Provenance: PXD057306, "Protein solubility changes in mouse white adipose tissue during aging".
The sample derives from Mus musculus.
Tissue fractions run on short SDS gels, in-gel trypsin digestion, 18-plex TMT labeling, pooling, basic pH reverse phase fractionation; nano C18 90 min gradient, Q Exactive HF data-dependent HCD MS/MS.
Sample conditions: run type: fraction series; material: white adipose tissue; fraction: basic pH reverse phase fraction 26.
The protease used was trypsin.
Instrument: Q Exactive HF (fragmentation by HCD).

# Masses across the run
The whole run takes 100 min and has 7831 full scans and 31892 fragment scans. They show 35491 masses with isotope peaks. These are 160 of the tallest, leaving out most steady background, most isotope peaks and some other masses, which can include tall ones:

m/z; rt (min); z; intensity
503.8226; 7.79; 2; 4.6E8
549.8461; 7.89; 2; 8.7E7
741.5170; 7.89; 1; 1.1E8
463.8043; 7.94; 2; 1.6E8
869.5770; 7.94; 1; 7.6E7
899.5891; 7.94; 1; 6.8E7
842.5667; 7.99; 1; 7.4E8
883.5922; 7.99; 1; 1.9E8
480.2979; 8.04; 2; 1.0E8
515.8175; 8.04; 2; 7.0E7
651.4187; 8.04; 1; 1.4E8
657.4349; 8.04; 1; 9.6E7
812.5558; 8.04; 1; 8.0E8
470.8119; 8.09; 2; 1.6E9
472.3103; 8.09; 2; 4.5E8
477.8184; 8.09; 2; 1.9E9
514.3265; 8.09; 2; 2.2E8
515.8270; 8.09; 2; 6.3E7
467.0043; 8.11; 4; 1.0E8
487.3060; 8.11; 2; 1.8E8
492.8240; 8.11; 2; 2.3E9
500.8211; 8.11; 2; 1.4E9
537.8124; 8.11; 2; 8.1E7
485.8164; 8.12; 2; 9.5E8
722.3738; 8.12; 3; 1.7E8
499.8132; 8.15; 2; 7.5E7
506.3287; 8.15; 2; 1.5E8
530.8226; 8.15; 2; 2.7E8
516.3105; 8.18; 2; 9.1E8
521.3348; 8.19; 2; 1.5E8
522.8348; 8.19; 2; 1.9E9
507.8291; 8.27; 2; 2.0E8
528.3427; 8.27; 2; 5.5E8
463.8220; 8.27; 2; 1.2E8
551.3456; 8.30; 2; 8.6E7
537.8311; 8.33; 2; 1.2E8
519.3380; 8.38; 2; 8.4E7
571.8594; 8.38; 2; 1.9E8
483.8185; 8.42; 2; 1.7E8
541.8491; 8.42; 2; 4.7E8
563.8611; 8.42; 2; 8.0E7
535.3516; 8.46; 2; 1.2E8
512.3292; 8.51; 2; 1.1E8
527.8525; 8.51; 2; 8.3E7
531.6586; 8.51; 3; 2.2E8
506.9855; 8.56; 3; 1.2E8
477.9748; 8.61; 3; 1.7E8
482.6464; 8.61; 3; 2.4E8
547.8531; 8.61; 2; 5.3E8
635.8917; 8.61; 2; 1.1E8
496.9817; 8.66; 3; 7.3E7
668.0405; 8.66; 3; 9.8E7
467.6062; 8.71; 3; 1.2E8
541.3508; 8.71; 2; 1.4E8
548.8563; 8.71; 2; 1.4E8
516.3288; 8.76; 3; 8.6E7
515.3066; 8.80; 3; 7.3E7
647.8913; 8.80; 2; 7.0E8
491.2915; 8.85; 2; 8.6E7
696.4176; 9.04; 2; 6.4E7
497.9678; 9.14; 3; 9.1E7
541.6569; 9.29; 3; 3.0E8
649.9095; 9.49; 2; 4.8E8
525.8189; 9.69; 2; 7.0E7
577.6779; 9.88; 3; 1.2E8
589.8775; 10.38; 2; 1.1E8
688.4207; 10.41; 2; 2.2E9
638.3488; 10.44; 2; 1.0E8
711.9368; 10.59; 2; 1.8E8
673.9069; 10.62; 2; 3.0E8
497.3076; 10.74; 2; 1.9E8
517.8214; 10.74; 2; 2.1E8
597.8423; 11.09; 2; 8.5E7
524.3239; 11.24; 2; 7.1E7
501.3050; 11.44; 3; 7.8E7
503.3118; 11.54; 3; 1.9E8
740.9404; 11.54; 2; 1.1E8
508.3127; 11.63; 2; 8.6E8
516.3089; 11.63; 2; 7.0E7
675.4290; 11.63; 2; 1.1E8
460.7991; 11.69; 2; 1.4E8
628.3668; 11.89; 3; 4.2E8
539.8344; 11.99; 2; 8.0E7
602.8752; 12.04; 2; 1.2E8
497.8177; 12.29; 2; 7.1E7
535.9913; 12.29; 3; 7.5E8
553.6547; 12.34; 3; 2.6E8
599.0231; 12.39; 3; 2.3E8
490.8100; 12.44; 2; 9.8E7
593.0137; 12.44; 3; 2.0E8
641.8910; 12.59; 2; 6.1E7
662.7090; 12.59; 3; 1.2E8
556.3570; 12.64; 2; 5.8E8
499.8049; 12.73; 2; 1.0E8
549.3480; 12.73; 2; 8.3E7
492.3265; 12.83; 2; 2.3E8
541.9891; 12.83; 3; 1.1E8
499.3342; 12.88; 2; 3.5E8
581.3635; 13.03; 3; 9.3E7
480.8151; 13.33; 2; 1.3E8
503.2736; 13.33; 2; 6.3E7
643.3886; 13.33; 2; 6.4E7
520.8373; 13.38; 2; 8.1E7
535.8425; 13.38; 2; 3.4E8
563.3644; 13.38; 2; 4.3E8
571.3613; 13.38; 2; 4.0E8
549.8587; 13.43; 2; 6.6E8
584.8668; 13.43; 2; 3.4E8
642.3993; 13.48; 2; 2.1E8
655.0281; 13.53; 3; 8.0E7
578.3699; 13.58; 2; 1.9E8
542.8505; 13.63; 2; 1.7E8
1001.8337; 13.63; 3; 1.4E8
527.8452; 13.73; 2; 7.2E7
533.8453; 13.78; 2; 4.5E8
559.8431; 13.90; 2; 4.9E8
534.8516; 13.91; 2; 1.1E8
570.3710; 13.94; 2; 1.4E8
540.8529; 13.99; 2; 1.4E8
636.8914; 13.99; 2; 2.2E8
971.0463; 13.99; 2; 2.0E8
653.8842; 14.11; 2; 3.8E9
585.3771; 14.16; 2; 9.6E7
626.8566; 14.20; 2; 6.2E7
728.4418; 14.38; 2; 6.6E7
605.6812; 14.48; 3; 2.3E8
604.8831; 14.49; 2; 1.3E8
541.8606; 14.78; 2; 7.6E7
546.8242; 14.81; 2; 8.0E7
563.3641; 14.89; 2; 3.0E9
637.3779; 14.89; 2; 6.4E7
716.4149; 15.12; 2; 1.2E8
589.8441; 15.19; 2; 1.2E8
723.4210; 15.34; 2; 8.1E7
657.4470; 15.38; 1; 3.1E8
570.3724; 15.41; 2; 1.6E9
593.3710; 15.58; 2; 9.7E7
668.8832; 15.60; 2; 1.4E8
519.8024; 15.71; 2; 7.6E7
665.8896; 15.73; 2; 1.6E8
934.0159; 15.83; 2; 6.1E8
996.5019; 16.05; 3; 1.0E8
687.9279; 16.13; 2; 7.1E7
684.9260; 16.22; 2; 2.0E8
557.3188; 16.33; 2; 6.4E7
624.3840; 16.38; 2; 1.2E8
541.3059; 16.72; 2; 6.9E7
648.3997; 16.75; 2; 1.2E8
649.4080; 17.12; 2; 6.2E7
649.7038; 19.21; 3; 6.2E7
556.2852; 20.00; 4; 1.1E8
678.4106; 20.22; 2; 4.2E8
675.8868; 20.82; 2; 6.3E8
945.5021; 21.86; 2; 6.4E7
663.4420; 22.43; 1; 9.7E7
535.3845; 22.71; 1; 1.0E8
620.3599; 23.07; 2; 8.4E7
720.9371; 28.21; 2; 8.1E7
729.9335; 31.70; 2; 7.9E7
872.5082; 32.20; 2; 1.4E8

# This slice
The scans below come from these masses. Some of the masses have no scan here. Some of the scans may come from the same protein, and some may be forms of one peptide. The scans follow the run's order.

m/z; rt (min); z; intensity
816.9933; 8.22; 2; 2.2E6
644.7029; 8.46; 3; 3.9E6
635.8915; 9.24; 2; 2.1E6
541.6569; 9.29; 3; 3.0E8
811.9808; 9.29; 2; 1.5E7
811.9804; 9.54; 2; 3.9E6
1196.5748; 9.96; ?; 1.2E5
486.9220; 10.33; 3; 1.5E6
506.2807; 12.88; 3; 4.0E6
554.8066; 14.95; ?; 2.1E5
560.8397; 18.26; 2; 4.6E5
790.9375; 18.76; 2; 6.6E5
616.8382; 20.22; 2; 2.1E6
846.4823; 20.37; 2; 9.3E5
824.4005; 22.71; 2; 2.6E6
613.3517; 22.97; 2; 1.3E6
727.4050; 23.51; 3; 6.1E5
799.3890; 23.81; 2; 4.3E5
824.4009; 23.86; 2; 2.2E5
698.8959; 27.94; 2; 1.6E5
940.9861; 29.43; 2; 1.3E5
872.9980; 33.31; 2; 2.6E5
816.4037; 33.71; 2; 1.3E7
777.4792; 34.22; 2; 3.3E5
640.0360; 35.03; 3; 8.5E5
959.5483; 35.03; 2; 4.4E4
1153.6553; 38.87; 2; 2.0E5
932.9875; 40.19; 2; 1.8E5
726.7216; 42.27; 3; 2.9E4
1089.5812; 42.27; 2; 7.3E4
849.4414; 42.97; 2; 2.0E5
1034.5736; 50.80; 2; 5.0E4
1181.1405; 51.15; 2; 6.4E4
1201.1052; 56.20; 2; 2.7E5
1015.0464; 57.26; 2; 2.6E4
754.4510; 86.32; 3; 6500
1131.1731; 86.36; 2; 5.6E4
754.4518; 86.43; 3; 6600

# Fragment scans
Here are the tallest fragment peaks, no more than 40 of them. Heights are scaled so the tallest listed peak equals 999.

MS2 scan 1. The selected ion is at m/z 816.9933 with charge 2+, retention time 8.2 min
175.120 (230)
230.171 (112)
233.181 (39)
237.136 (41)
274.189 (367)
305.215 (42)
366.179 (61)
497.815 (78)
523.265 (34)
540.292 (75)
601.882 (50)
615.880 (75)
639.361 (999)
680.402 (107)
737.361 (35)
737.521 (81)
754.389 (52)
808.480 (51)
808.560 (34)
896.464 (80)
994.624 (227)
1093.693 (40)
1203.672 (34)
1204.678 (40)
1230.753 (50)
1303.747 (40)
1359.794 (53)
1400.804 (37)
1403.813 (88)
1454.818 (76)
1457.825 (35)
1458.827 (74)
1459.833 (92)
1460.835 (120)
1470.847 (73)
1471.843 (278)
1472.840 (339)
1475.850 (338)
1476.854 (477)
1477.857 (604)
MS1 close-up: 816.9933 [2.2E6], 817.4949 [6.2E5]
Proposed sequence: [TMTpro]-K[TMTpro]AADVHEVR [0.99]
Source protein: Pyruvate kinase PKM (Pkm, P52480)
Explained peaks: y5 639.361; y2 274.189; y1 175.120; b4 994.624; b7(2+) 680.402; b1 737.521; y8 896.464; b4(2+) 497.815; b6(2+) 615.880; y4 540.292; internal-VHE 366.179; b7 1359.794; y6 754.389; precursor-NH3(2+) 808.480; b6 1230.753; cleaved tag 305.215; internal-VH 237.136; b5 1093.693; y6-NH3 737.361; y4-NH3 523.265; b2 808.560

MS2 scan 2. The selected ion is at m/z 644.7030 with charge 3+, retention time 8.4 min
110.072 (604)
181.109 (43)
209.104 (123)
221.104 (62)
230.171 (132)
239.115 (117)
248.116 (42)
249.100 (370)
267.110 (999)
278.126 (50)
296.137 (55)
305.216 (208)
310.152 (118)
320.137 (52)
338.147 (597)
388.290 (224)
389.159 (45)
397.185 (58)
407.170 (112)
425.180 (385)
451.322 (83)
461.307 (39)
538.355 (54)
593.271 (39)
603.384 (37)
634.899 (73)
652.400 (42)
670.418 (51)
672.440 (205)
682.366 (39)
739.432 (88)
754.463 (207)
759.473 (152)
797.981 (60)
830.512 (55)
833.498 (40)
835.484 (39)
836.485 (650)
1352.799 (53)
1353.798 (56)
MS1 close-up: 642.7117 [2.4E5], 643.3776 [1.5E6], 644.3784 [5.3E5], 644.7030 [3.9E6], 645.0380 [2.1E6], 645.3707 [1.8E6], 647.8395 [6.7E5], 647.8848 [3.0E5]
Proposed sequence: [Acetyl]-SHASPAAK[TMTpro]PSNSK[TMTpro] [0.99]
Source protein: Peptidyl-prolyl cis-trans isomerase D (Ppid, Q9CR16)
Explained peaks: b2 267.110; y5 836.485; H immonium 110.072; b3 338.147; b4 425.180; b2-H2O 249.100; cleaved tag 305.216; y9(2+) 754.463; internal-PAAK[TMTpro] 672.440; internal-HA 209.104; a3 310.152; a2 239.115; b4-H2O 407.170; y4 739.432; y1 451.322; y6(2+) 634.899; y10(2+) 797.981; a4 397.185; internal-HAS 296.137; y2 538.355; b3-H2O 320.137; y7(2+) 670.418; internal-HAS-H2O 278.126; internal-HA-CO 181.109; y3 652.400; y11(2+) 833.498; b6 593.271

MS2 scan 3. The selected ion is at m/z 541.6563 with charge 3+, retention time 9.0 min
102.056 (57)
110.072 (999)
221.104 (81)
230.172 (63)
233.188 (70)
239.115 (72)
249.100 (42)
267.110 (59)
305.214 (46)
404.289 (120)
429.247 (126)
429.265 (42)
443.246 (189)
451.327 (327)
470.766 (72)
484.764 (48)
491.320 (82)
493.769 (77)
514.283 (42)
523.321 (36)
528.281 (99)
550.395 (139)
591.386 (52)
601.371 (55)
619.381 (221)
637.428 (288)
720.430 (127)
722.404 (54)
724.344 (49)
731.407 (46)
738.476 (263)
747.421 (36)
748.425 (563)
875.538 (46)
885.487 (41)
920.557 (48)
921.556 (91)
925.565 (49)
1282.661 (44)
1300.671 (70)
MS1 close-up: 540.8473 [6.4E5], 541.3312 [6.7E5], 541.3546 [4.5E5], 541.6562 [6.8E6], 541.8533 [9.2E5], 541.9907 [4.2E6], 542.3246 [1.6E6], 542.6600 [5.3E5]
Proposed sequence: [TMTpro]-VSQEHTSVK[TMTpro] [0.99]
Source protein: Semenoclotin (Q62216)
Explained peaks: H immonium 110.072; b4 748.425; y1 451.327; y3 637.428; y4 738.476; b3 619.381; b5(2+) 443.246; y2 550.395; a4 720.430; b1 404.289; b7-H2O(2+) 528.281; b2 491.320; internal-HT-H2O 221.104; b6(2+) 493.769; internal-HT 239.115; internal-EH 267.110; E immonium 102.056; b3-H2O 601.371; a3 591.386; b6-H2O(2+) 484.764; y5 875.538; internal-EH-H2O 249.100; y5-H2O(2+) 429.265; b5 885.487

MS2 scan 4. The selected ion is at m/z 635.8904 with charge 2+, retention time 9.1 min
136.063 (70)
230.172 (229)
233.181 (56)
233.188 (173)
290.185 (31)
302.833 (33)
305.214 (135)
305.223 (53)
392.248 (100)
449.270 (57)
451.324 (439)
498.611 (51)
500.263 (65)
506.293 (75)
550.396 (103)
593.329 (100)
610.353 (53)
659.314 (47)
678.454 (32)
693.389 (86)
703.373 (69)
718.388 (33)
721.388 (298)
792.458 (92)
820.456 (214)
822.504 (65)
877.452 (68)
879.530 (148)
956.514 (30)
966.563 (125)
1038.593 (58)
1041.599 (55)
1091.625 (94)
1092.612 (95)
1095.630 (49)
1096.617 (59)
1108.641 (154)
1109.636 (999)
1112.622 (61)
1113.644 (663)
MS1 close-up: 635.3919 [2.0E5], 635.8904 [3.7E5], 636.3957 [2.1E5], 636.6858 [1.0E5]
Proposed sequence: [TMTpro]-SGGSQVK[TMTpro] [0.99]
Source protein: Semenoclotin (Q62216)
Explained peaks: y1 451.324; b5 721.388; b6 820.456; y6 879.530; y2 550.396; b1 392.248; b4 593.329; a6 792.458; a5 693.389; b3 506.293; b5-H2O 703.373; y5 822.504; b2 449.270; y3 678.454

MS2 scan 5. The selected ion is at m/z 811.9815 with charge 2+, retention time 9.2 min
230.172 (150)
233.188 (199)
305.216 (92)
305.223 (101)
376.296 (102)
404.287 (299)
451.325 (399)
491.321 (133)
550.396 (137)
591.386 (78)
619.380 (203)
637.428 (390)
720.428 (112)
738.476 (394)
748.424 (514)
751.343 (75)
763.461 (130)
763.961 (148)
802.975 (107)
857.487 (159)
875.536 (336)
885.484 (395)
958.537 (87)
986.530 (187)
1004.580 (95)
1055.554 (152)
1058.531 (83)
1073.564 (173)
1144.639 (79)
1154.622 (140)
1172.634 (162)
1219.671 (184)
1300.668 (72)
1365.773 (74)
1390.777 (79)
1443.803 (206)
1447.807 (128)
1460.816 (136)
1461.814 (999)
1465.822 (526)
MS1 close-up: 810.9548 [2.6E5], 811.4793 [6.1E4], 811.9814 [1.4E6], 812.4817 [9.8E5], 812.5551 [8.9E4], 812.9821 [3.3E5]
Same neutral mass as scan 3, in a different charge state and at about the same time. Recurring here: scan 3's b3, b4, b5, y1, y2, y3, y4 and y5.
Proposed sequence: [TMTpro]-VSQEHTSVK[TMTpro] [0.99]
Source protein: Semenoclotin (Q62216)
Explained peaks: b4 748.424; y1 451.325; b5 885.484; y4 738.476; y3 637.428; y5 875.536; b1 404.287; b3 619.380; b6 986.530; y8 1219.671; b7 1073.564; b8 1172.634; a5 857.487; b7-H2O 1055.554; b8-H2O 1154.622; y2 550.396; b2 491.321; a4 720.428; precursor-H2O(2+) 802.975; a1 376.296; y6 1004.580; cleaved tag 305.216; a6 958.537; a8 1144.639; a3 591.386

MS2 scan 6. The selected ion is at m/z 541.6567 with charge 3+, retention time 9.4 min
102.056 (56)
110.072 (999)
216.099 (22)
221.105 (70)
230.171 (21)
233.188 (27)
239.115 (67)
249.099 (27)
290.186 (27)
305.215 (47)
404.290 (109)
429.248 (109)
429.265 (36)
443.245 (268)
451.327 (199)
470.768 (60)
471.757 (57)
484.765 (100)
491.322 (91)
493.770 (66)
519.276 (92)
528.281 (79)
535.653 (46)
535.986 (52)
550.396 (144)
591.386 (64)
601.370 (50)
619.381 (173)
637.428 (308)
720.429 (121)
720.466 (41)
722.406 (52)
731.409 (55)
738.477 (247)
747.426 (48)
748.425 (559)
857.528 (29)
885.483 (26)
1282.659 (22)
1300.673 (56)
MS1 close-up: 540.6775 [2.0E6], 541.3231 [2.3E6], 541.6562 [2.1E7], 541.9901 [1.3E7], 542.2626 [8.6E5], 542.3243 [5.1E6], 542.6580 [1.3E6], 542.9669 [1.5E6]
Same neutral mass as scan 5, at another charge and at about the same time. The peaks in common include scan 5's b2, b3, b4, b5, y1, y2, y3 and y4.
Proposed sequence: [TMTpro]-VSQEHTSVK[TMTpro] [0.99]
Source protein: Semenoclotin (Q62216)
Explained peaks: H immonium 110.072; b4 748.425; y3 637.428; b5(2+) 443.245; y4 738.477; y1 451.327; b3 619.381; y2 550.396; a4 720.429; b1 404.290; b6-H2O(2+) 484.765; b2 491.322; b7-H2O(2+) 528.281; internal-HT-H2O 221.105; internal-HT 239.115; b6(2+) 493.770; a3 591.386; E immonium 102.056; precursor-NH3(3+) 535.986; b3-H2O 601.370; cleaved tag 305.215; precursor-H2O(3+) 535.653; y4-H2O 720.466; y5-H2O(2+) 429.265; y5-H2O 857.528; b5 885.483; internal-SQ 216.099

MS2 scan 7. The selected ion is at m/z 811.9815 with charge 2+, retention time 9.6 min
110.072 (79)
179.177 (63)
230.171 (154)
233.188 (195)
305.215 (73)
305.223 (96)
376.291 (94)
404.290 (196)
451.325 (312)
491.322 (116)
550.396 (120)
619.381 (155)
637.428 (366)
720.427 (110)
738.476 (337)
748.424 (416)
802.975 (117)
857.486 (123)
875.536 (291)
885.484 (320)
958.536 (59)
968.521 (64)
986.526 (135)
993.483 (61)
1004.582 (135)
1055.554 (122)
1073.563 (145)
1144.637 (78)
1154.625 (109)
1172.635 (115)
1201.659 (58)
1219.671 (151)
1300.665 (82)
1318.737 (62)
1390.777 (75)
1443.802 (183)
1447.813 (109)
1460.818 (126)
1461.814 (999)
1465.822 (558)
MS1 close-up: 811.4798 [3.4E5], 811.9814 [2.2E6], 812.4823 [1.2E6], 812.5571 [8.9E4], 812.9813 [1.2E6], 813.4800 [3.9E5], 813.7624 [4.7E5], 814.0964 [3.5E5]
The same precursor as scan 5 and at about the same time. The peaks in common include scan 5's b8, y1, y2, y3, y4, y5, y6 and y8.
Proposed sequence: [TMTpro]-VSQEHTSVK[TMTpro] [0.99]
Source protein: Semenoclotin (Q62216)
Explained peaks: b4 748.424; y3 637.428; y4 738.476; b5 885.484; y1 451.325; y5 875.536; b1 404.290; b3 619.381; y8 1219.671; b7 1073.563; b6 986.526; y6 1004.582; a5 857.486; b7-H2O 1055.554; y2 550.396; precursor-H2O(2+) 802.975; b2 491.322; b8 1172.635; a4 720.427; b8-H2O 1154.625; a1 376.291; H immonium 110.072; a8 1144.637; cleaved tag 305.215; b6-H2O 968.521; a6 958.536; y8-H2O 1201.659

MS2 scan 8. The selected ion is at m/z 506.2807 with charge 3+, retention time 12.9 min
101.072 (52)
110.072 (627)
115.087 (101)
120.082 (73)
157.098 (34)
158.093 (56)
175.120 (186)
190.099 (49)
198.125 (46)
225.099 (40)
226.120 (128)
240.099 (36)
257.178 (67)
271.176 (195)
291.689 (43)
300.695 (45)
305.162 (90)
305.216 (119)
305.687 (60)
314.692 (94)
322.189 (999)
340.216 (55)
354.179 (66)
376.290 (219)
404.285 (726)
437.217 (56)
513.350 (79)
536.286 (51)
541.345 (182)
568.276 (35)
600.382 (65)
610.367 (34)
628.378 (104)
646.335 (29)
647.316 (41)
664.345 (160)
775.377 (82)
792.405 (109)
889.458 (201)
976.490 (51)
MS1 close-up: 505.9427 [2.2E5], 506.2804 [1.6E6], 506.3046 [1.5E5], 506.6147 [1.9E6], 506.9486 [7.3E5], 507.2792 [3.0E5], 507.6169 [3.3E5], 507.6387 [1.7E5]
Proposed sequence: [TMTpro]-VHSPQQVDFR [0.99]
Source protein: Myosin light chain kinase, smooth muscle (Mylk, Q6PDN3)
Explained peaks: y2 322.189; b1 404.285; H immonium 110.072; a1 376.290; y7 889.458; b2(2+) 271.176; y1 175.120; b2 541.345; y5 664.345; internal-PQ 226.120; cleaved tag 305.216; y6 792.405; b3 628.378; b3(2+) 314.692; y2-NH3 305.162; y6-NH3 775.377; a2 513.350; F immonium 120.082; internal-PQQ 354.179; a3 600.382; b3-H2O(2+) 305.687; y3 437.217; y1-NH3 158.093; Q immonium 101.072; y8 976.490; y4 536.286; internal-PQ-CO 198.125; y5-NH3 647.316; internal-HS 225.099; internal-PQQVD 568.276; b3-H2O 610.367; y5-H2O 646.335

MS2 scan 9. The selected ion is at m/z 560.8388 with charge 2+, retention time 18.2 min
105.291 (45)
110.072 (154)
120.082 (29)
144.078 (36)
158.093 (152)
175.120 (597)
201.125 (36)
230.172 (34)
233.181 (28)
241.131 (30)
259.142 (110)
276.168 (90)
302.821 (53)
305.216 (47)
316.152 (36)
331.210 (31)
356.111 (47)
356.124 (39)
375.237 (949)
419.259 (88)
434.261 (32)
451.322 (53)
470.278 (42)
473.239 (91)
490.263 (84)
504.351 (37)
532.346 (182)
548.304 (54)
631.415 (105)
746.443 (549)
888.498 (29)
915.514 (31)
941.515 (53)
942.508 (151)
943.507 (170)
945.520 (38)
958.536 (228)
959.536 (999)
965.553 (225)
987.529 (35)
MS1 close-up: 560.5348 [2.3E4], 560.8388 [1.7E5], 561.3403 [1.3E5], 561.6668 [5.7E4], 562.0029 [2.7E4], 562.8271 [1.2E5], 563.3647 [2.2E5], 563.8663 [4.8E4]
Proposed sequence: [TMTpro]-GGLVDVTR [0.99]
Source protein: Cysteine-rich secretory protein LCCL domain-containing 2 (Crispld2, Q8BZQ2)
Explained peaks: y3 375.237; y1 175.120; b5 746.443; b3 532.346; y1-NH3 158.093; y2-NH3 259.142; b4 631.415; y4-NH3 473.239; y2 276.168; b2 419.259; y4 490.263; cleaved tag 305.216; a3 504.351; internal-DVT 316.152; internal-VT 201.125

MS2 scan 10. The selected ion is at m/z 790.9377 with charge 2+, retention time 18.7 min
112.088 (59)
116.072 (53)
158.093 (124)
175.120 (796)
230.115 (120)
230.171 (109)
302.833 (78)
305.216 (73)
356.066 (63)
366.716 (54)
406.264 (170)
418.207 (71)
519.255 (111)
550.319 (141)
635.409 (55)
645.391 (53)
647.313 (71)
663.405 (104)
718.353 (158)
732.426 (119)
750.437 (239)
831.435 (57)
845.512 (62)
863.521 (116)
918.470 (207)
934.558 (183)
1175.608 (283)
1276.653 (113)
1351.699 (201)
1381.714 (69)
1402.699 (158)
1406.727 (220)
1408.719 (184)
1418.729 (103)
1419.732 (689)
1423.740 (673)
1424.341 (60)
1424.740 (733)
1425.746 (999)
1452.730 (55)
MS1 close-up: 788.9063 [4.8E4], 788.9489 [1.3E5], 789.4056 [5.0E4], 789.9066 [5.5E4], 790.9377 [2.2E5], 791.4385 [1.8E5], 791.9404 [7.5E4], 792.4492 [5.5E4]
Proposed sequence: [TMTpro]-TGSISLAQTQDR [0.99]
Source protein: Pyruvate dehydrogenase phosphatase regulatory subunit, mitochondrial (Pdpr, Q7TSQ8)
Explained peaks: y1 175.120; y11 1175.608; b5 750.437; y8 918.470; b7 934.558; b1 406.264; y6 718.353; b3 550.319; y1-NH3 158.093; internal-QT 230.115; b5-H2O 732.426; b6 863.521; y4 519.255; b4 663.405; cleaved tag 305.216; y5 647.313; y3 418.207; b6-H2O 845.512; R-NH3 immonium 112.088; y7 831.435; a4 635.409; b4-H2O 645.391

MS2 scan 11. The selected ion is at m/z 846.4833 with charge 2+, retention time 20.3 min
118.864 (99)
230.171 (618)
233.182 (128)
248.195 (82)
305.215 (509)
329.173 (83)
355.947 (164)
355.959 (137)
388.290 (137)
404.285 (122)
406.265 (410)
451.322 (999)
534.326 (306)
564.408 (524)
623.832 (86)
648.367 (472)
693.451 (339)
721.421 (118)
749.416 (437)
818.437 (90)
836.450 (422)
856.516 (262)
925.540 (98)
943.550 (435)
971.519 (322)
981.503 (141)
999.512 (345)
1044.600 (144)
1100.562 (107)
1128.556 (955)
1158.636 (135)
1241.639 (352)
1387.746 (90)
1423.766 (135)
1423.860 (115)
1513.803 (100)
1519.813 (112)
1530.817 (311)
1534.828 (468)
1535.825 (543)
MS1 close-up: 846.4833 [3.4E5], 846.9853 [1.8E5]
Proposed sequence: [TMTpro]-TQNTSYEIK[TMTpro] [0.99]
Source protein: Myeloid cell nuclear differentiation antigen-like protein (Mndal, D0QMC3) (or a close relative)
Explained peaks: y1 451.322; b7 1128.556; y2 564.408; cleaved tag 305.215; b3 648.367; b4 749.416; y5 943.550; b5 836.450; b1 406.265; b8 1241.639; b6 999.512; y3 693.451; a6 971.519; b2 534.326; y4 856.516; y6 1044.600; b6-H2O 981.503; y7 1158.636; a4 721.421; a7 1100.562; y5-H2O 925.540; b5-H2O 818.437

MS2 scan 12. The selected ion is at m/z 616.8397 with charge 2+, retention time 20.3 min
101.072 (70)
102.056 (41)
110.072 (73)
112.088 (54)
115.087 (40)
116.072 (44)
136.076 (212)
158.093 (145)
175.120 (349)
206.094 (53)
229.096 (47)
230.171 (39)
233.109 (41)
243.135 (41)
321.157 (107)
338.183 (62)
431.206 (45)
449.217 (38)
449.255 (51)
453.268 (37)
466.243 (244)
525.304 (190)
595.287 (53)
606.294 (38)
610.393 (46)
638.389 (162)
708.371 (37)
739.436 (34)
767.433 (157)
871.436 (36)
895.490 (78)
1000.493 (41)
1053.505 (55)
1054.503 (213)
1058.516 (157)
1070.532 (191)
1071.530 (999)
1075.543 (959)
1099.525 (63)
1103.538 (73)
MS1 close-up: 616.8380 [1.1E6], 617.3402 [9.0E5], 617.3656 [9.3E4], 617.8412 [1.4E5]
Proposed sequence: [TMTpro]-GYLEQYR [0.99]
Source protein: Semenoclotin (Q62216)
Explained peaks: y1 175.120; y3 466.243; Y immonium 136.076; b2 525.304; b3 638.389; b4 767.433; y1-NH3 158.093; y2-NH3 321.157; b5 895.490; Q immonium 101.072; y2 338.183; R-NH3 immonium 112.088; y4 595.287; a3 610.393; E immonium 102.056; y3-NH3 449.217; y5 708.371; y6 871.436; a4 739.436

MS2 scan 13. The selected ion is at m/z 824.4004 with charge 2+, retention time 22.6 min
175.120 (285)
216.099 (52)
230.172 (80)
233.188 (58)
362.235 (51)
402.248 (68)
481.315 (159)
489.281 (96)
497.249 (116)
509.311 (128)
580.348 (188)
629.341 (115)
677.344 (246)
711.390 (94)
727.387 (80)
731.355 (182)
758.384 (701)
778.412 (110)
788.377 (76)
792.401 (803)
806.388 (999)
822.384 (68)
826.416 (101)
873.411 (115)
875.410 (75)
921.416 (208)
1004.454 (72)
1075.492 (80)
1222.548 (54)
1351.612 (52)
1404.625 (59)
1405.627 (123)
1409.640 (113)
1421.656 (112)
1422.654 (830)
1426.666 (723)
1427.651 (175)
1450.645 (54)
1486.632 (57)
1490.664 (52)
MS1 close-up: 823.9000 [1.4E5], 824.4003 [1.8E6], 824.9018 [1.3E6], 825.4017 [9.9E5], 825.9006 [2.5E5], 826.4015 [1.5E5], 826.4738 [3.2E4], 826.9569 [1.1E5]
Proposed sequence: [TMTpro]-GFAM[Oxidation]DEGMSQVR [0.99]
Source protein: Semenoclotin (Q62216)
Explained peaks: y7 806.388; precursor-CH4SO(2+) 792.401; y1 175.120; y6 677.344; y8 921.416; b3 580.348; a2 481.315; b2 509.311; b5-CH4SO 778.412; y4 489.281; b4 727.387; y10-CH4SO 1075.492; y7-H2O 788.377; y9-CH4SO 1004.454; y3 402.248; b1 362.235

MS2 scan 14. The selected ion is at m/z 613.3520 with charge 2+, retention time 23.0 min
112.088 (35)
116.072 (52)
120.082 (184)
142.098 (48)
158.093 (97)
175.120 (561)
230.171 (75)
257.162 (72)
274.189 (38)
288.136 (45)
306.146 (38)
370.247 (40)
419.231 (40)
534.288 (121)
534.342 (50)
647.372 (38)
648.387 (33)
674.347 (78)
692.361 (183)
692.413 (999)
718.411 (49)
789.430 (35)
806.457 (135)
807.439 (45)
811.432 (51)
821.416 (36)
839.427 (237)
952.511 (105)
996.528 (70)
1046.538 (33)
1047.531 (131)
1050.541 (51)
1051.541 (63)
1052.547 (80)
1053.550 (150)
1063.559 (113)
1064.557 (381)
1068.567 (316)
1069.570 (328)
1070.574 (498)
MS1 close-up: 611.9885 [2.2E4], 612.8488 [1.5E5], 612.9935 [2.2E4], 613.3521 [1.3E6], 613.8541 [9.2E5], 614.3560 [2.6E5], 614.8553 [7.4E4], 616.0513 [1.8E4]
Proposed sequence: [TMTpro]-NDGTFLVR [0.99]
Source protein: Protein O-glucosyltransferase 3 (Poglut3, G5E897)
Explained peaks: y6 692.413; y1 175.120; b5 839.427; F immonium 120.082; b4 692.361; b2 534.288; b6 952.511; y1-NH3 158.093; b4-H2O 674.347; y2-NH3 257.162; a5 811.432; y4 534.342; y7 807.439; internal-GTF-H2O 288.136; y3-NH3 370.247; internal-GTFL 419.231; internal-GTF 306.146; y2 274.189; b5-H2O 821.416; R-NH3 immonium 112.088; y7-H2O 789.430

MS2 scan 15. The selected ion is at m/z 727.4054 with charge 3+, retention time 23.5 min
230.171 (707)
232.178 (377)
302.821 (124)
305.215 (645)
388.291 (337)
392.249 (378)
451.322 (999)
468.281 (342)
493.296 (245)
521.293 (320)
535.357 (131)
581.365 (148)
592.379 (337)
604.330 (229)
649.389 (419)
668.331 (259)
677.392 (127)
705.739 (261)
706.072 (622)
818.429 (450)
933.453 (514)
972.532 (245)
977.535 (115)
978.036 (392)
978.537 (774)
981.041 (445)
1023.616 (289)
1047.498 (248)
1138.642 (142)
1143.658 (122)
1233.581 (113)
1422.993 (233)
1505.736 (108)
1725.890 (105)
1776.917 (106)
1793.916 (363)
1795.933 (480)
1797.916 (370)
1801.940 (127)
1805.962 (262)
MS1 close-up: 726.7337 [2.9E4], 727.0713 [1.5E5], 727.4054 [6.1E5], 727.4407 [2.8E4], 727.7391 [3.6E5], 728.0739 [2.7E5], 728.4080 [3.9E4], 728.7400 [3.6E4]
Proposed sequence: [TMTpro]-SEM[Oxidation]VDDNWK[TMTpro]K[TMTpro] [0.99]
Source protein: Glutamyl aminopeptidase (Enpep, P16406)
Explained peaks: y1 451.322; cleaved tag 305.215; precursor-CH4SO(3+) 706.072; b6-CH4SO 933.453; b5-CH4SO 818.429; b1 392.249; y4(2+) 592.379; b2 521.293; b3 668.331; b7-CH4SO 1047.498; a2 493.296; b3-CH4SO 604.330; y3(2+) 535.357; b8-CH4SO 1233.581

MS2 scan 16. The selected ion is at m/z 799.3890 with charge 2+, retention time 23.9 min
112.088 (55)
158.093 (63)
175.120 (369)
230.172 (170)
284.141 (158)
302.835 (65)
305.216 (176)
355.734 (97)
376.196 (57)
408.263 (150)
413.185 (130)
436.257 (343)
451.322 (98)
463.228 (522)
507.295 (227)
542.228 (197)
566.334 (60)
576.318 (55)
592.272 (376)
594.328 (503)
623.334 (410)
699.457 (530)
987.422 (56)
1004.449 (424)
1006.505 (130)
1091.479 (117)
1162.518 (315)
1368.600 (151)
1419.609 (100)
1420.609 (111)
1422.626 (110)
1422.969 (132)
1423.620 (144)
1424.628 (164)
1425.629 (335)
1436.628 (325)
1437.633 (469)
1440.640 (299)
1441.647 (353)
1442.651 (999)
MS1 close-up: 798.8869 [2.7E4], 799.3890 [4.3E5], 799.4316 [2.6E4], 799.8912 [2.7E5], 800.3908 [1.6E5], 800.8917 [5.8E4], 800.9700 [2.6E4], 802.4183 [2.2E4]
Proposed sequence: [TMTpro]-MASPWEESSNR [0.99]
Source protein: Palmdelphin (Palmd, Q9JHU2)
Explained peaks: y4 463.228; b3 594.328; y8 1004.449; y5 592.272; y1 175.120; b1 436.257; y10 1162.518; b2 507.295; internal-PWEE 542.228; cleaved tag 305.216; internal-PW 284.141; a1 408.263; b6 1006.505; internal-PWE 413.185; y9 1091.479; y1-NH3 158.093; a3 566.334; y3 376.196; y8-NH3 987.422; b3-H2O 576.318; R-NH3 immonium 112.088

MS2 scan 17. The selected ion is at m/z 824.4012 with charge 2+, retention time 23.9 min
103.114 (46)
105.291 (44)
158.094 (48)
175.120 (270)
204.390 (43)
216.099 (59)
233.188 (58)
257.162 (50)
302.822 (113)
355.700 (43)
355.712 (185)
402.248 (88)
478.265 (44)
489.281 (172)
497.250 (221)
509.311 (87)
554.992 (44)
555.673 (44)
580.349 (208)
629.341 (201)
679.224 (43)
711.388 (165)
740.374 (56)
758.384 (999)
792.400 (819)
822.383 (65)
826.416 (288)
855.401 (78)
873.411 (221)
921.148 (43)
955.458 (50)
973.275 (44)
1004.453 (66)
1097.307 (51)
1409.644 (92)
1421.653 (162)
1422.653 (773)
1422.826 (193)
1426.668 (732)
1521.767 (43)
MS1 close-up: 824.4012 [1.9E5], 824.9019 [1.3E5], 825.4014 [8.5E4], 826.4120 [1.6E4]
The same precursor as scan 13. A modification may sit on another residue here, which would move the fragments between the two sites. Shared peaks include that scan's b2, b3, y1, y3 and y4.
Proposed sequence: [TMTpro]-GFAMDEGM[Oxidation]SQVR [0.99]
Source protein: Semenoclotin (Q62216)
Explained peaks: y7-CH4SO 758.384; precursor-CH4SO(2+) 792.400; b5 826.416; y1 175.120; y8-CH4SO 873.411; b3 580.349; y6-CH4SO 629.341; y4 489.281; b4 711.388; y3 402.248; b2 509.311; y9-CH4SO 1004.453; y7 822.383; b6 955.458; y2-NH3 257.162; y1-NH3 158.094

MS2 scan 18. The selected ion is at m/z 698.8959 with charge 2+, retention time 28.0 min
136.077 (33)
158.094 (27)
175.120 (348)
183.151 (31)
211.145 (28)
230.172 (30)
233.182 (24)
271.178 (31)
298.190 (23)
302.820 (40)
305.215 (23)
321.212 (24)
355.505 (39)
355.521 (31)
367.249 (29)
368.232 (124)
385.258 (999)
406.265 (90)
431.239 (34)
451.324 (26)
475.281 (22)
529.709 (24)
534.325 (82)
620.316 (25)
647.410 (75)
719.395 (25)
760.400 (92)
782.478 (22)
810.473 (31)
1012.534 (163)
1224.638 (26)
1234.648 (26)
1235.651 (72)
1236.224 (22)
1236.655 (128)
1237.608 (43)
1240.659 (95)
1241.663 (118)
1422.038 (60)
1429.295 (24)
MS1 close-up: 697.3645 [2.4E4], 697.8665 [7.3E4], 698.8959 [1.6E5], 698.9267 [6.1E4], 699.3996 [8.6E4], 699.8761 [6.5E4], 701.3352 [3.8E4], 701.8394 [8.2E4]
Proposed sequence: [TMTpro]-TQIYSDPLR [0.99]
Source protein: Dedicator of cytokinesis protein 11 (Dock11, A2AF47)
Explained peaks: y3 385.258; y1 175.120; b6 1012.534; y3-NH3 368.232; b1 406.265; b2 534.325; b3 647.410; Y immonium 136.077; internal-PL-CO 183.151; b4 810.473; y2-NH3 271.178; y3-H2O 367.249; internal-PL 211.145; y1-NH3 158.094; cleaved tag 305.215; a4 782.478

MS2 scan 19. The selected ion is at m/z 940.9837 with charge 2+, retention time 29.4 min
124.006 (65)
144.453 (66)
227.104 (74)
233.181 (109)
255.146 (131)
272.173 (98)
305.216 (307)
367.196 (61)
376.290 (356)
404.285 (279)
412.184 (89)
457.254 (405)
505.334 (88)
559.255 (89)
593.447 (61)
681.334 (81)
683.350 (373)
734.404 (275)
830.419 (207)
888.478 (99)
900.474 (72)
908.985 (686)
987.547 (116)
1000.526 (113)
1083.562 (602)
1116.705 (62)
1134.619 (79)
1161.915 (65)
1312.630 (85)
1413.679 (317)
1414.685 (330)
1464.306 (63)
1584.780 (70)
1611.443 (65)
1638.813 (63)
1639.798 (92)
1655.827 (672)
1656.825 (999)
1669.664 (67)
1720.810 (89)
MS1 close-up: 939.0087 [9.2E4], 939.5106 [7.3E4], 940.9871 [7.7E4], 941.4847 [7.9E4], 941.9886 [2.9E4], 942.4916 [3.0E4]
Proposed sequence: [TMTpro]-VTGGDM[Oxidation]AVFPEGQPR [0.99]
Source protein: Papilin (Papln, Q9EPX2)
Explained peaks: precursor-CH4SO(2+) 908.985; y10-CH4SO 1083.562; y4 457.254; y6 683.350; a1 376.290; y14-CH4SO M+1 1414.685; y14-CH4SO 1413.679; cleaved tag 305.216; b1 404.285; b5 734.404; y7 830.419; y2-NH3 255.146; b8-CH4SO 987.547; y9 1000.526; b7-CH4SO 888.478; y2 272.173; internal-PEGQ 412.184; b2 505.334; y13-CH4SO 1312.630; b9-CH4SO 1134.619

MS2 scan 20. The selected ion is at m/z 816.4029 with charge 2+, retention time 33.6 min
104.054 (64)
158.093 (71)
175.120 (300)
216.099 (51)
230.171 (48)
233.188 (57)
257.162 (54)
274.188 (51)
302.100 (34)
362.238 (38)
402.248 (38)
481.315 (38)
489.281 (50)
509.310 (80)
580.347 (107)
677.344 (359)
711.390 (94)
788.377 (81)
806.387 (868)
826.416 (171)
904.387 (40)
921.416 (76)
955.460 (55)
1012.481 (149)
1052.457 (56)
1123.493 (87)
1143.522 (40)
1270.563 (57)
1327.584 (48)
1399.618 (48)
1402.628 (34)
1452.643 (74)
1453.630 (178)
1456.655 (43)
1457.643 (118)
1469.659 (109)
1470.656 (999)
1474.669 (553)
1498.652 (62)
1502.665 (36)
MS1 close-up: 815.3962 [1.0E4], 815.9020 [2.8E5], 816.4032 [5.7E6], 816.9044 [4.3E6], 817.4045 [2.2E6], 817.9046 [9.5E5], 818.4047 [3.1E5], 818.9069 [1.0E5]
Relative to scan 13, the neutral mass is about 15.99 Da lighter. Recurring here: that scan's b2, b3, y1, y3, y4, y6, y7 and y8. Moved by the same mass: that scan's b4 to 711.390.
Proposed sequence: [TMTpro]-GFAMDEGMSQVR [0.99]
Source protein: Semenoclotin (Q62216)
Explained peaks: y7 806.387; y6 677.344; y1 175.120; b5 826.416; b7 1012.481; b3 580.347; b4 711.390; y10 1123.493; y7-H2O 788.377; b2 509.310; y8 921.416; y1-NH3 158.093; M immonium 104.054; y11 1270.563; y9 1052.457; b6 955.460; y2-NH3 257.162; internal-SQ 216.099; y2 274.188; y4 489.281; y8-NH3 904.387; b8 1143.522; y3 402.248; b1 362.238; a2 481.315; internal-DEG 302.100

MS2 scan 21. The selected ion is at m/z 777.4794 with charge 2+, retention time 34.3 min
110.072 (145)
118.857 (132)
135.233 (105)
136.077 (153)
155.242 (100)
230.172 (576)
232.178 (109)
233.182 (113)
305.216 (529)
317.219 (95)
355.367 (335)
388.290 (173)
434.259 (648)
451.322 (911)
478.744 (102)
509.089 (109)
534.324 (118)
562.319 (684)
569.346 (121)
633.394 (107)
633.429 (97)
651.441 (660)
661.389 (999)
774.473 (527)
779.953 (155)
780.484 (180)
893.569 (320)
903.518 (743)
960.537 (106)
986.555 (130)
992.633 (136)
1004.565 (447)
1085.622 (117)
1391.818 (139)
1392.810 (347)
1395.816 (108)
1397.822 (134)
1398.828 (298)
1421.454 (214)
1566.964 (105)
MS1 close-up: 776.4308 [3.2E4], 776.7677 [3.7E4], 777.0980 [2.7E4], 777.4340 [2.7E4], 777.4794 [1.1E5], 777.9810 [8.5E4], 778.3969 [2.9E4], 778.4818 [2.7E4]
Proposed sequence: [TMTpro]-EQVLETVK[TMTpro] [0.99]
Source protein: Glutamyl aminopeptidase (Enpep, P16406)
Explained peaks: b3 661.389; y1 451.322; b5 903.518; b2 562.319; y3 651.441; b1 434.259; cleaved tag 305.216; b4 774.473; b6 1004.565; y5 893.569; y4 780.484; y6 992.633; b6-H2O 986.555; a2 534.324; b7-H2O 1085.622; a3 633.394; y3-H2O 633.429

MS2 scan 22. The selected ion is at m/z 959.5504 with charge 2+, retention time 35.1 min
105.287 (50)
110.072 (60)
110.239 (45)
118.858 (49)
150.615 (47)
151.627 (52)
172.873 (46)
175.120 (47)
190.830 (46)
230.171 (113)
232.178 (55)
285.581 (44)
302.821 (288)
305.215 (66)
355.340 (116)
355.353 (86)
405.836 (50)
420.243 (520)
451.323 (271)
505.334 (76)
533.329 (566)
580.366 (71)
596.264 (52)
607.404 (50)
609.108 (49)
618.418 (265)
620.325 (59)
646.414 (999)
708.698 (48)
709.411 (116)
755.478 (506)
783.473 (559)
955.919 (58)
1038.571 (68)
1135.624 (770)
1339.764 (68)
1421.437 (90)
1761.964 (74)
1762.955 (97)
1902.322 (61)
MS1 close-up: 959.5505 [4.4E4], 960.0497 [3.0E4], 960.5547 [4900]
Proposed sequence: [TMTpro]-DLLHPSLEEEK[TMTpro] [0.99]
Source protein: Small ribosomal subunit protein eS27-like (Rps27l, Q6ZWY3)
Explained peaks: b3 646.414; y7 1135.624; b2 533.329; b4 783.473; b1 420.243; a4 755.478; y1 451.323; a3 618.418; y3 709.411; a2 505.334; y2 580.366; y6 1038.571; cleaved tag 305.215; H immonium 110.072

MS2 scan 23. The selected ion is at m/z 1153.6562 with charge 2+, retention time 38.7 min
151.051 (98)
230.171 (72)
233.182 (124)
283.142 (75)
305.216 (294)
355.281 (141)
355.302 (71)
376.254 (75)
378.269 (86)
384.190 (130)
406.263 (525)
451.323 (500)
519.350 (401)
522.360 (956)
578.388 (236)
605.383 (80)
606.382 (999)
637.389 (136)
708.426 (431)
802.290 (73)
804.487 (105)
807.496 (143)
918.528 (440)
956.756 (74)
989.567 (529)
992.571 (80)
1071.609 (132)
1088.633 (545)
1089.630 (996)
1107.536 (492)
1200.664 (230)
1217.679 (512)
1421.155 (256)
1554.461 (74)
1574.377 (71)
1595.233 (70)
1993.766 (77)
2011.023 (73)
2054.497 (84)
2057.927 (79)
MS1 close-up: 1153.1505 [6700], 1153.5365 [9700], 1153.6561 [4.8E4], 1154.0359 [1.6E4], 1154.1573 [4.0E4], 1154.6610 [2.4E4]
Proposed sequence: [TMTpro]-TLSPTNAVEPGQVADAK[TMTpro] [0.99]
Source protein: EMILIN-2 (Emilin2, Q8K482)
Explained peaks: b3 606.382; y8 1089.630; y2 522.360; b8 1088.633; b7 989.567; b1 406.263; b9 1217.679; y1 451.323; b6 918.528; y4 708.426; b2 519.350; cleaved tag 305.216; a3 578.388; y5 807.496; y3 637.389; b8-NH3 1071.609; internal-PTNA 384.190; b5 804.487; a1 378.269; y7 992.571; internal-PGQ 283.142

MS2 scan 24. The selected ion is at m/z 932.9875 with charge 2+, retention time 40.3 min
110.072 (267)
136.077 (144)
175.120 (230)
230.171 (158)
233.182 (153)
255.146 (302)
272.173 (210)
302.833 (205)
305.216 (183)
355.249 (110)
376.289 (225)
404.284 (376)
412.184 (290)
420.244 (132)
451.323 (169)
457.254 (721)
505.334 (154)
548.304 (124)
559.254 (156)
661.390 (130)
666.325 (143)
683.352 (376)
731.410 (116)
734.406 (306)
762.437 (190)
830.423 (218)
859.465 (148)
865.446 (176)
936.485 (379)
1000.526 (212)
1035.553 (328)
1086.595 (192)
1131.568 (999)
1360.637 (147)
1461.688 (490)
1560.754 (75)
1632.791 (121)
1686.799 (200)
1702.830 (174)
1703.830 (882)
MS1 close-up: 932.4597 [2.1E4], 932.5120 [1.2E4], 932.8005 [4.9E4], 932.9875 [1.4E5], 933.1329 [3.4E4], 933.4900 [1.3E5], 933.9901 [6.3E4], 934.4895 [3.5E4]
Against scan 19, the neutral mass is about 15.99 Da lighter. The peaks in common include that scan's b1, b2, b5, y2, y4, y6, y7 and y9.
Proposed sequence: [TMTpro]-VTGGDMAVFPEGQPR [0.99]
Source protein: Papilin (Papln, Q9EPX2)
Explained peaks: y10 1131.568; y4 457.254; y14 1461.688; b7 936.485; b1 404.284; y6 683.352; b8 1035.553; b5 734.406; y2-NH3 255.146; internal-PEGQ 412.184; y1 175.120; a1 376.289; y7 830.423; y9 1000.526; y2 272.173; cleaved tag 305.216; b6 865.446; b2 505.334; y13 1360.637; y6-NH3 666.325
Probably co-isolated: [TMTpro]-NELTYQM[Oxidation]EQDHNLQSVLQER, 3+, precursor 932.47. Ions: b2 548.304; b3 661.390; y6 731.410; b4 762.437; y7 859.465; y9 1086.595

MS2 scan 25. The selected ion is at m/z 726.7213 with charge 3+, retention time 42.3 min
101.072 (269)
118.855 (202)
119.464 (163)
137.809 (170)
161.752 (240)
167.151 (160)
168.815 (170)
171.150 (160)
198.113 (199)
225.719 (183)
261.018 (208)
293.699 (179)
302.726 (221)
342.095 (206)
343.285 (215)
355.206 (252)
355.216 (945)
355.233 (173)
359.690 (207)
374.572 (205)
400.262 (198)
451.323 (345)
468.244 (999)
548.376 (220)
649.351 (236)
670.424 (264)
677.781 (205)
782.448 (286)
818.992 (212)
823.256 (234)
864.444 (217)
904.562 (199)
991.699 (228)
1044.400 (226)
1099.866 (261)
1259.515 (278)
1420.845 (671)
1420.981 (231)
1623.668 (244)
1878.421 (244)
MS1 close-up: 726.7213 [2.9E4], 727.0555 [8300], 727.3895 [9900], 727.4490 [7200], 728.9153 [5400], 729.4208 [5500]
Proposed sequence: [TMTpro]-GTDASQAAQYVAMEK[TMTpro] [0.90]
Source protein: Sickle tail protein (Skt, A2AQ25)
Explained peaks: y1 451.323; y4 782.448; Q immonium 101.072; b4 649.351; b6 864.444

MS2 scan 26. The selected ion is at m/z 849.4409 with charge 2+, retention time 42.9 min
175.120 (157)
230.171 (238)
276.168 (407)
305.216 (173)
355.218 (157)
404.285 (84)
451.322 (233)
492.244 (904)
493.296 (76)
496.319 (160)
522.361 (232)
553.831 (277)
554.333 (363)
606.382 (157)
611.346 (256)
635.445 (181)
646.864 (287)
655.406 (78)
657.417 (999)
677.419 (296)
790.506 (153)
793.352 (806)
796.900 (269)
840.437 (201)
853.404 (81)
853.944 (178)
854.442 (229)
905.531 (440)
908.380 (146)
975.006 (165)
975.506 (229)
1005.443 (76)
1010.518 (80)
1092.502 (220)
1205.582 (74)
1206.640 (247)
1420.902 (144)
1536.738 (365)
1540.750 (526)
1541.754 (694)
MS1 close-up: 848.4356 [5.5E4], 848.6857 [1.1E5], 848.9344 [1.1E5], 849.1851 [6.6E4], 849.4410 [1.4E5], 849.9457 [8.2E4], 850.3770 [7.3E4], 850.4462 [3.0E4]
Proposed sequence: [TMTpro]-STLAIDWDSETR [0.99]
Source protein: Ubiquitin carboxyl-terminal hydrolase 4 (Usp4, P35123)
Explained peaks: y4 492.244; y6 793.352; b6 905.531; y2 276.168; b4 677.419; b8 1206.640; y9 1092.502; precursor-H2O(2+) 840.437; cleaved tag 305.216; y1 175.120; b3 606.382; b5 790.506; y7 908.380; b2 493.296; y10 1205.582

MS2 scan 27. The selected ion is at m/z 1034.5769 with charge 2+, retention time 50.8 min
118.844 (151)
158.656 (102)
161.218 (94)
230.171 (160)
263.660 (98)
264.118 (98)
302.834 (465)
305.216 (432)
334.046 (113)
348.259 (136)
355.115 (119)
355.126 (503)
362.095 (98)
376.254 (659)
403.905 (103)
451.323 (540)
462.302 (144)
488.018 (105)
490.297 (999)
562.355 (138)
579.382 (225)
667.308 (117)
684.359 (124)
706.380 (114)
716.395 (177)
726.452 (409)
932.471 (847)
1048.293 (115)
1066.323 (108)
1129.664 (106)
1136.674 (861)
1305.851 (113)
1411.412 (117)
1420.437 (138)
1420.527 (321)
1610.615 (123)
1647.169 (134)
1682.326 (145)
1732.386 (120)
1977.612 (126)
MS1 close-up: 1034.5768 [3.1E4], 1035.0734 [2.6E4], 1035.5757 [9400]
Proposed sequence: [TMTpro]-ANPETDPEALFQK[TMTpro] [0.99]
Source protein: SAGA-associated factor 29 (Sgf29, Q9DA08)
Explained peaks: b2 490.297; y7 1136.674; b6 932.471; b1 376.254; y1 451.323; cleaved tag 305.216; y3 726.452; y2 579.382; b4 716.395; a2 462.302; y2-NH3 562.355; a1 348.259

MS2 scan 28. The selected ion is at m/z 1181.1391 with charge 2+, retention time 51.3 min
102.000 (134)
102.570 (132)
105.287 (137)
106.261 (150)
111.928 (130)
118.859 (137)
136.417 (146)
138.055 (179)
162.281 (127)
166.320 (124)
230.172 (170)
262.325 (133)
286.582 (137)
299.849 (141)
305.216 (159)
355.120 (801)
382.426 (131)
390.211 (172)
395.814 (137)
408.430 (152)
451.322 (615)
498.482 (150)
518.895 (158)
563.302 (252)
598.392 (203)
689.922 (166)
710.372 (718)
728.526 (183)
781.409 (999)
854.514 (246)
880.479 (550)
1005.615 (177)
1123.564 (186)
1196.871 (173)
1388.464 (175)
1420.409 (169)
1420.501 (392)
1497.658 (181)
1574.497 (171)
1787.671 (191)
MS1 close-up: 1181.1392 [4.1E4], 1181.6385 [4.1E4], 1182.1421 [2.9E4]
Proposed sequence: [TMTpro]-EEFAVPENSTVQQFK[TMTpro] [0.99]
Source protein: Ubiquilin-2 (Ubqln2, Q9QZM0)
Explained peaks: b4 781.409; b3 710.372; y1 451.322; b5 880.479; b2 563.302; y4 854.514; y2 598.392; cleaved tag 305.216

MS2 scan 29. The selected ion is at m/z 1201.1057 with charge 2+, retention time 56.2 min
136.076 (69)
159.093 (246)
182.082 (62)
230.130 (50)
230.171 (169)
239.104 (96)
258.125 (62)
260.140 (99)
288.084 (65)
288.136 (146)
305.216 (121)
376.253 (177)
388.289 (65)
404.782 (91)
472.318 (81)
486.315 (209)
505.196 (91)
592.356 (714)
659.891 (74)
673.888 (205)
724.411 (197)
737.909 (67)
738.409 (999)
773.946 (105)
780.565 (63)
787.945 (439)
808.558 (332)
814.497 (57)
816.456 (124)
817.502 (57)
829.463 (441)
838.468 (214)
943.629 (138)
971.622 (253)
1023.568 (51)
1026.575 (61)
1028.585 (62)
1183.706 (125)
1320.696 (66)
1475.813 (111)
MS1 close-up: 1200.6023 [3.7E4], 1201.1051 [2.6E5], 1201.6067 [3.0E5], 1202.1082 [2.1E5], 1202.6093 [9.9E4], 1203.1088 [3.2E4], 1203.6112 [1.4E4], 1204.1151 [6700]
Proposed sequence: [TMTpro]-AK[TMTpro]YPDYEVTWADDGY [0.99]
Source protein: 14 kDa phosphohistidine phosphatase (Phpt1, Q9DAK9)
Explained peaks: b7(2+) 738.409; b9-H2O(2+) 829.463; b8(2+) 787.945; b2 808.558; b3 971.622; W immonium 159.093; b9(2+) 838.468; b1 376.253; internal-TW 288.136; a3 943.629; b5 1183.706; cleaved tag 305.216; b7 1475.813; internal-TW-CO 260.140; y2 239.104; internal-PDYE 505.196; Y immonium 136.076; internal-DDG 288.084; a2 780.565; internal-WA 258.125; y1 182.082; internal-WA-CO 230.130

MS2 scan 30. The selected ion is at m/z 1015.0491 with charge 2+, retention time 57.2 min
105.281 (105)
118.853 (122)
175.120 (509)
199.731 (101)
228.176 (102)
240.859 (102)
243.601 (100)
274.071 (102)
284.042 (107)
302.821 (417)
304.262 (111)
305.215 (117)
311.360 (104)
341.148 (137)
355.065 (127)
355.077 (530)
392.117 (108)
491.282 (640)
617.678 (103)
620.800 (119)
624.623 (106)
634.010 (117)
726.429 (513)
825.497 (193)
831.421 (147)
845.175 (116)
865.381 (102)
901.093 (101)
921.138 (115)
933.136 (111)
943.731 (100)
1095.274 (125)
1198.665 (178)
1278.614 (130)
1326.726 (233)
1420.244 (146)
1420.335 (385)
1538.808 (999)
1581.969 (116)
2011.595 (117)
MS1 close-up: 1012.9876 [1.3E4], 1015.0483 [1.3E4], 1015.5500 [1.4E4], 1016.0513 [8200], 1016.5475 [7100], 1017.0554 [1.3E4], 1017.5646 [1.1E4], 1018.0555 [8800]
Proposed sequence: [TMTpro]-ADPDQMIEVPNNIIR [0.90]
Source protein: Myeloid cell nuclear differentiation antigen-like protein (Mndal, D0QMC3)
Explained peaks: y13 1538.808; b2 491.282; y6 726.429; y1 175.120; y11 1326.726; y7 825.497; y10 1198.665; b5 831.421; internal-PDQ 341.148; cleaved tag 305.215

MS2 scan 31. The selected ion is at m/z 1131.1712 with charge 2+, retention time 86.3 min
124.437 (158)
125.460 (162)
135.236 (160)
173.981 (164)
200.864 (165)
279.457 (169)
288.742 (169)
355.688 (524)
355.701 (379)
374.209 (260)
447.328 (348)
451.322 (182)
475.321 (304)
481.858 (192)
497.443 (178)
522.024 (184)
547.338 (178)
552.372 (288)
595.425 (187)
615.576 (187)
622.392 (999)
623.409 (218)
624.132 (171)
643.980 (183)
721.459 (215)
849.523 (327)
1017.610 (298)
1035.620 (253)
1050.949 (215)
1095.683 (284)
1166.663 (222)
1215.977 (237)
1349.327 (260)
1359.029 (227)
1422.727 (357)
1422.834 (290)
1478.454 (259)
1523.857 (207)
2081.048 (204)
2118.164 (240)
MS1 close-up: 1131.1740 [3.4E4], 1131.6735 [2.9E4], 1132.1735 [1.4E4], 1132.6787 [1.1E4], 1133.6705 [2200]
Proposed sequence: [TMTpro]-GIFVQSVMPYLVATK[TMTpro] [0.99]
Source protein: Very-long-chain 3-oxoacyl-CoA reductase (Hsd17b12, O70503)
Explained peaks: b3 622.392; a2 447.328; b5 849.523; b2 475.321; b7-H2O 1017.610; y2 552.372; y7 1095.683; internal-PYL 374.209; b7 1035.620; b8 1166.663; y3 623.409; b4 721.459; y11-NH3 1523.857; y1 451.322

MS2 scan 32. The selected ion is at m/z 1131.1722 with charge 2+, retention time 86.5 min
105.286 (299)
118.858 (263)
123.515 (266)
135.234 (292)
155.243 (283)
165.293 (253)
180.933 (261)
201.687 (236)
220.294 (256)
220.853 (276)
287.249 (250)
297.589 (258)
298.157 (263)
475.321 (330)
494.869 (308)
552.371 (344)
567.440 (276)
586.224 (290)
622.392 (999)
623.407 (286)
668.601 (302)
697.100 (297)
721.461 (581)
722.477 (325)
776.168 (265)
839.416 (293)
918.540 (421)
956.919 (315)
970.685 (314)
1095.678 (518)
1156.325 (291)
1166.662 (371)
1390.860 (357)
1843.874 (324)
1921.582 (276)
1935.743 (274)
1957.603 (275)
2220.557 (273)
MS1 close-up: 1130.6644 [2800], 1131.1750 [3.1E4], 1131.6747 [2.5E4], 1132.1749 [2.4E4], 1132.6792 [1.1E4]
The same precursor as scan 31 and at about the same time. Shared peaks include scan 31's b2, b3, b4, b8, y2, y3 and y7.
Proposed sequence: [TMTpro]-GIFVQSVMPYLVATK[TMTpro] [0.99]
Source protein: Very-long-chain 3-oxoacyl-CoA reductase (Hsd17b12, O70503)
Explained peaks: b3 622.392; b4 721.461; y7 1095.678; b6-H2O 918.540; b8 1166.662; y2 552.371; b2 475.321; y4 722.477; y3 623.407

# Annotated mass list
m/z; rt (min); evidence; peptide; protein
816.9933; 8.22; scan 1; [TMTpro]-K[TMTpro]AADVHEVR; Pkm
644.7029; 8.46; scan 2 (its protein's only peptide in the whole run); [Acetyl]-SHASPAAK[TMTpro]PSNSK[TMTpro]; Ppid (rests on one peptide)
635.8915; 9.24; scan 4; [TMTpro]-SGGSQVK[TMTpro]; Semenoclotin (Q62216)
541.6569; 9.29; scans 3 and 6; [TMTpro]-VSQEHTSVK[TMTpro]; Semenoclotin (Q62216)
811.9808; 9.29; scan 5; [TMTpro]-VSQEHTSVK[TMTpro]; Semenoclotin (Q62216)
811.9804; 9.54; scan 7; [TMTpro]-VSQEHTSVK[TMTpro]; Semenoclotin (Q62216)
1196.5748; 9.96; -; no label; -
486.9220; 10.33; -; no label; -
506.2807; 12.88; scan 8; [TMTpro]-VHSPQQVDFR; Mylk
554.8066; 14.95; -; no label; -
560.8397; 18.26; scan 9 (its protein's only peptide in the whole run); [TMTpro]-GGLVDVTR; Crispld2 (rests on one peptide)
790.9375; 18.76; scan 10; [TMTpro]-TGSISLAQTQDR; Pdpr
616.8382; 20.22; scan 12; [TMTpro]-GYLEQYR; Semenoclotin (Q62216)
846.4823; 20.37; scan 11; [TMTpro]-TQNTSYEIK[TMTpro]; Mndal (or a close relative)
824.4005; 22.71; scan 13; [TMTpro]-GFAM[Oxidation]DEGMSQVR; Semenoclotin (Q62216)
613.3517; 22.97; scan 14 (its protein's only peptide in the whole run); [TMTpro]-NDGTFLVR; Poglut3 (rests on one peptide)
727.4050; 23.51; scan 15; [TMTpro]-SEM[Oxidation]VDDNWK[TMTpro]K[TMTpro]; Enpep
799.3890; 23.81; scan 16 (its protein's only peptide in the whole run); [TMTpro]-MASPWEESSNR; Palmd (rests on one peptide)
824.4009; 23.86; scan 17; [TMTpro]-GFAMDEGM[Oxidation]SQVR; Semenoclotin (Q62216)
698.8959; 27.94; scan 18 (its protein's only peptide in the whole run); [TMTpro]-TQIYSDPLR; Dock11 (rests on one peptide)
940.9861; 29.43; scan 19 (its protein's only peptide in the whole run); [TMTpro]-VTGGDM[Oxidation]AVFPEGQPR; Papln (rests on one peptide)
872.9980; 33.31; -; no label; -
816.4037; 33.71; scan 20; [TMTpro]-GFAMDEGMSQVR; Semenoclotin (Q62216)
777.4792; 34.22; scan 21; [TMTpro]-EQVLETVK[TMTpro]; Enpep
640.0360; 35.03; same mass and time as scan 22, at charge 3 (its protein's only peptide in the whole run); [TMTpro]-DLLHPSLEEEK[TMTpro]; Rps27l (rests on one peptide)
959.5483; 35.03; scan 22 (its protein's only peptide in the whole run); [TMTpro]-DLLHPSLEEEK[TMTpro]; Rps27l (rests on one peptide)
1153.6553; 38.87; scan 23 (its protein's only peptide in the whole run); [TMTpro]-TLSPTNAVEPGQVADAK[TMTpro]; Emilin2 (rests on one peptide)
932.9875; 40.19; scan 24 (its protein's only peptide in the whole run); [TMTpro]-VTGGDMAVFPEGQPR; Papln (rests on one peptide)
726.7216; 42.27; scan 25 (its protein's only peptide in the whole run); [TMTpro]-GTDASQAAQYVAMEK[TMTpro]; Skt (rests on one peptide)
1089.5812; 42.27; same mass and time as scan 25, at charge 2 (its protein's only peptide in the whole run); [TMTpro]-GTDASQAAQYVAMEK[TMTpro]; Skt (rests on one peptide)
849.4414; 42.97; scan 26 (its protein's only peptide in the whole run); [TMTpro]-STLAIDWDSETR; Usp4 (rests on one peptide)
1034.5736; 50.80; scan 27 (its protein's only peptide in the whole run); [TMTpro]-ANPETDPEALFQK[TMTpro]; Sgf29 (rests on one peptide)
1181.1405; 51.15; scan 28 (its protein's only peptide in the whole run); [TMTpro]-EEFAVPENSTVQQFK[TMTpro]; Ubqln2 (rests on one peptide)
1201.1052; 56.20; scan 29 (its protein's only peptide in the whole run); [TMTpro]-AK[TMTpro]YPDYEVTWADDGY; Phpt1 (rests on one peptide)
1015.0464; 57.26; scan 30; [TMTpro]-ADPDQMIEVPNNIIR; Mndal
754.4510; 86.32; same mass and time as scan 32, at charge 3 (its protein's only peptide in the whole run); [TMTpro]-GIFVQSVMPYLVATK[TMTpro]; Hsd17b12 (rests on one peptide)
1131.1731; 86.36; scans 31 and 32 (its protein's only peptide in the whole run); [TMTpro]-GIFVQSVMPYLVATK[TMTpro]; Hsd17b12 (rests on one peptide)
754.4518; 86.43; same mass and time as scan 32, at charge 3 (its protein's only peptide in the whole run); [TMTpro]-GIFVQSVMPYLVATK[TMTpro]; Hsd17b12 (rests on one peptide)

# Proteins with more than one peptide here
- Scans 3, 4, 5, 6, 7, 12, 13, 17 and 20: 4 peptides of Semenoclotin (Q62216). These scans cover residues 84-92, 207-213, 284-295 and 338-344 of its 375 residues.
- Scans 11 and 30: 2 peptides of Myeloid cell nuclear differentiation antigen-like protein (Mndal, D0QMC3). These scans cover residues 392-406 and 439-447 of its 538 residues. 1 of the peptides could also come from a close relative.
- Scans 15 and 21: 2 peptides of Glutamyl aminopeptidase (Enpep, P16406). These scans cover residues 256-265 and 917-924 of its 945 residues.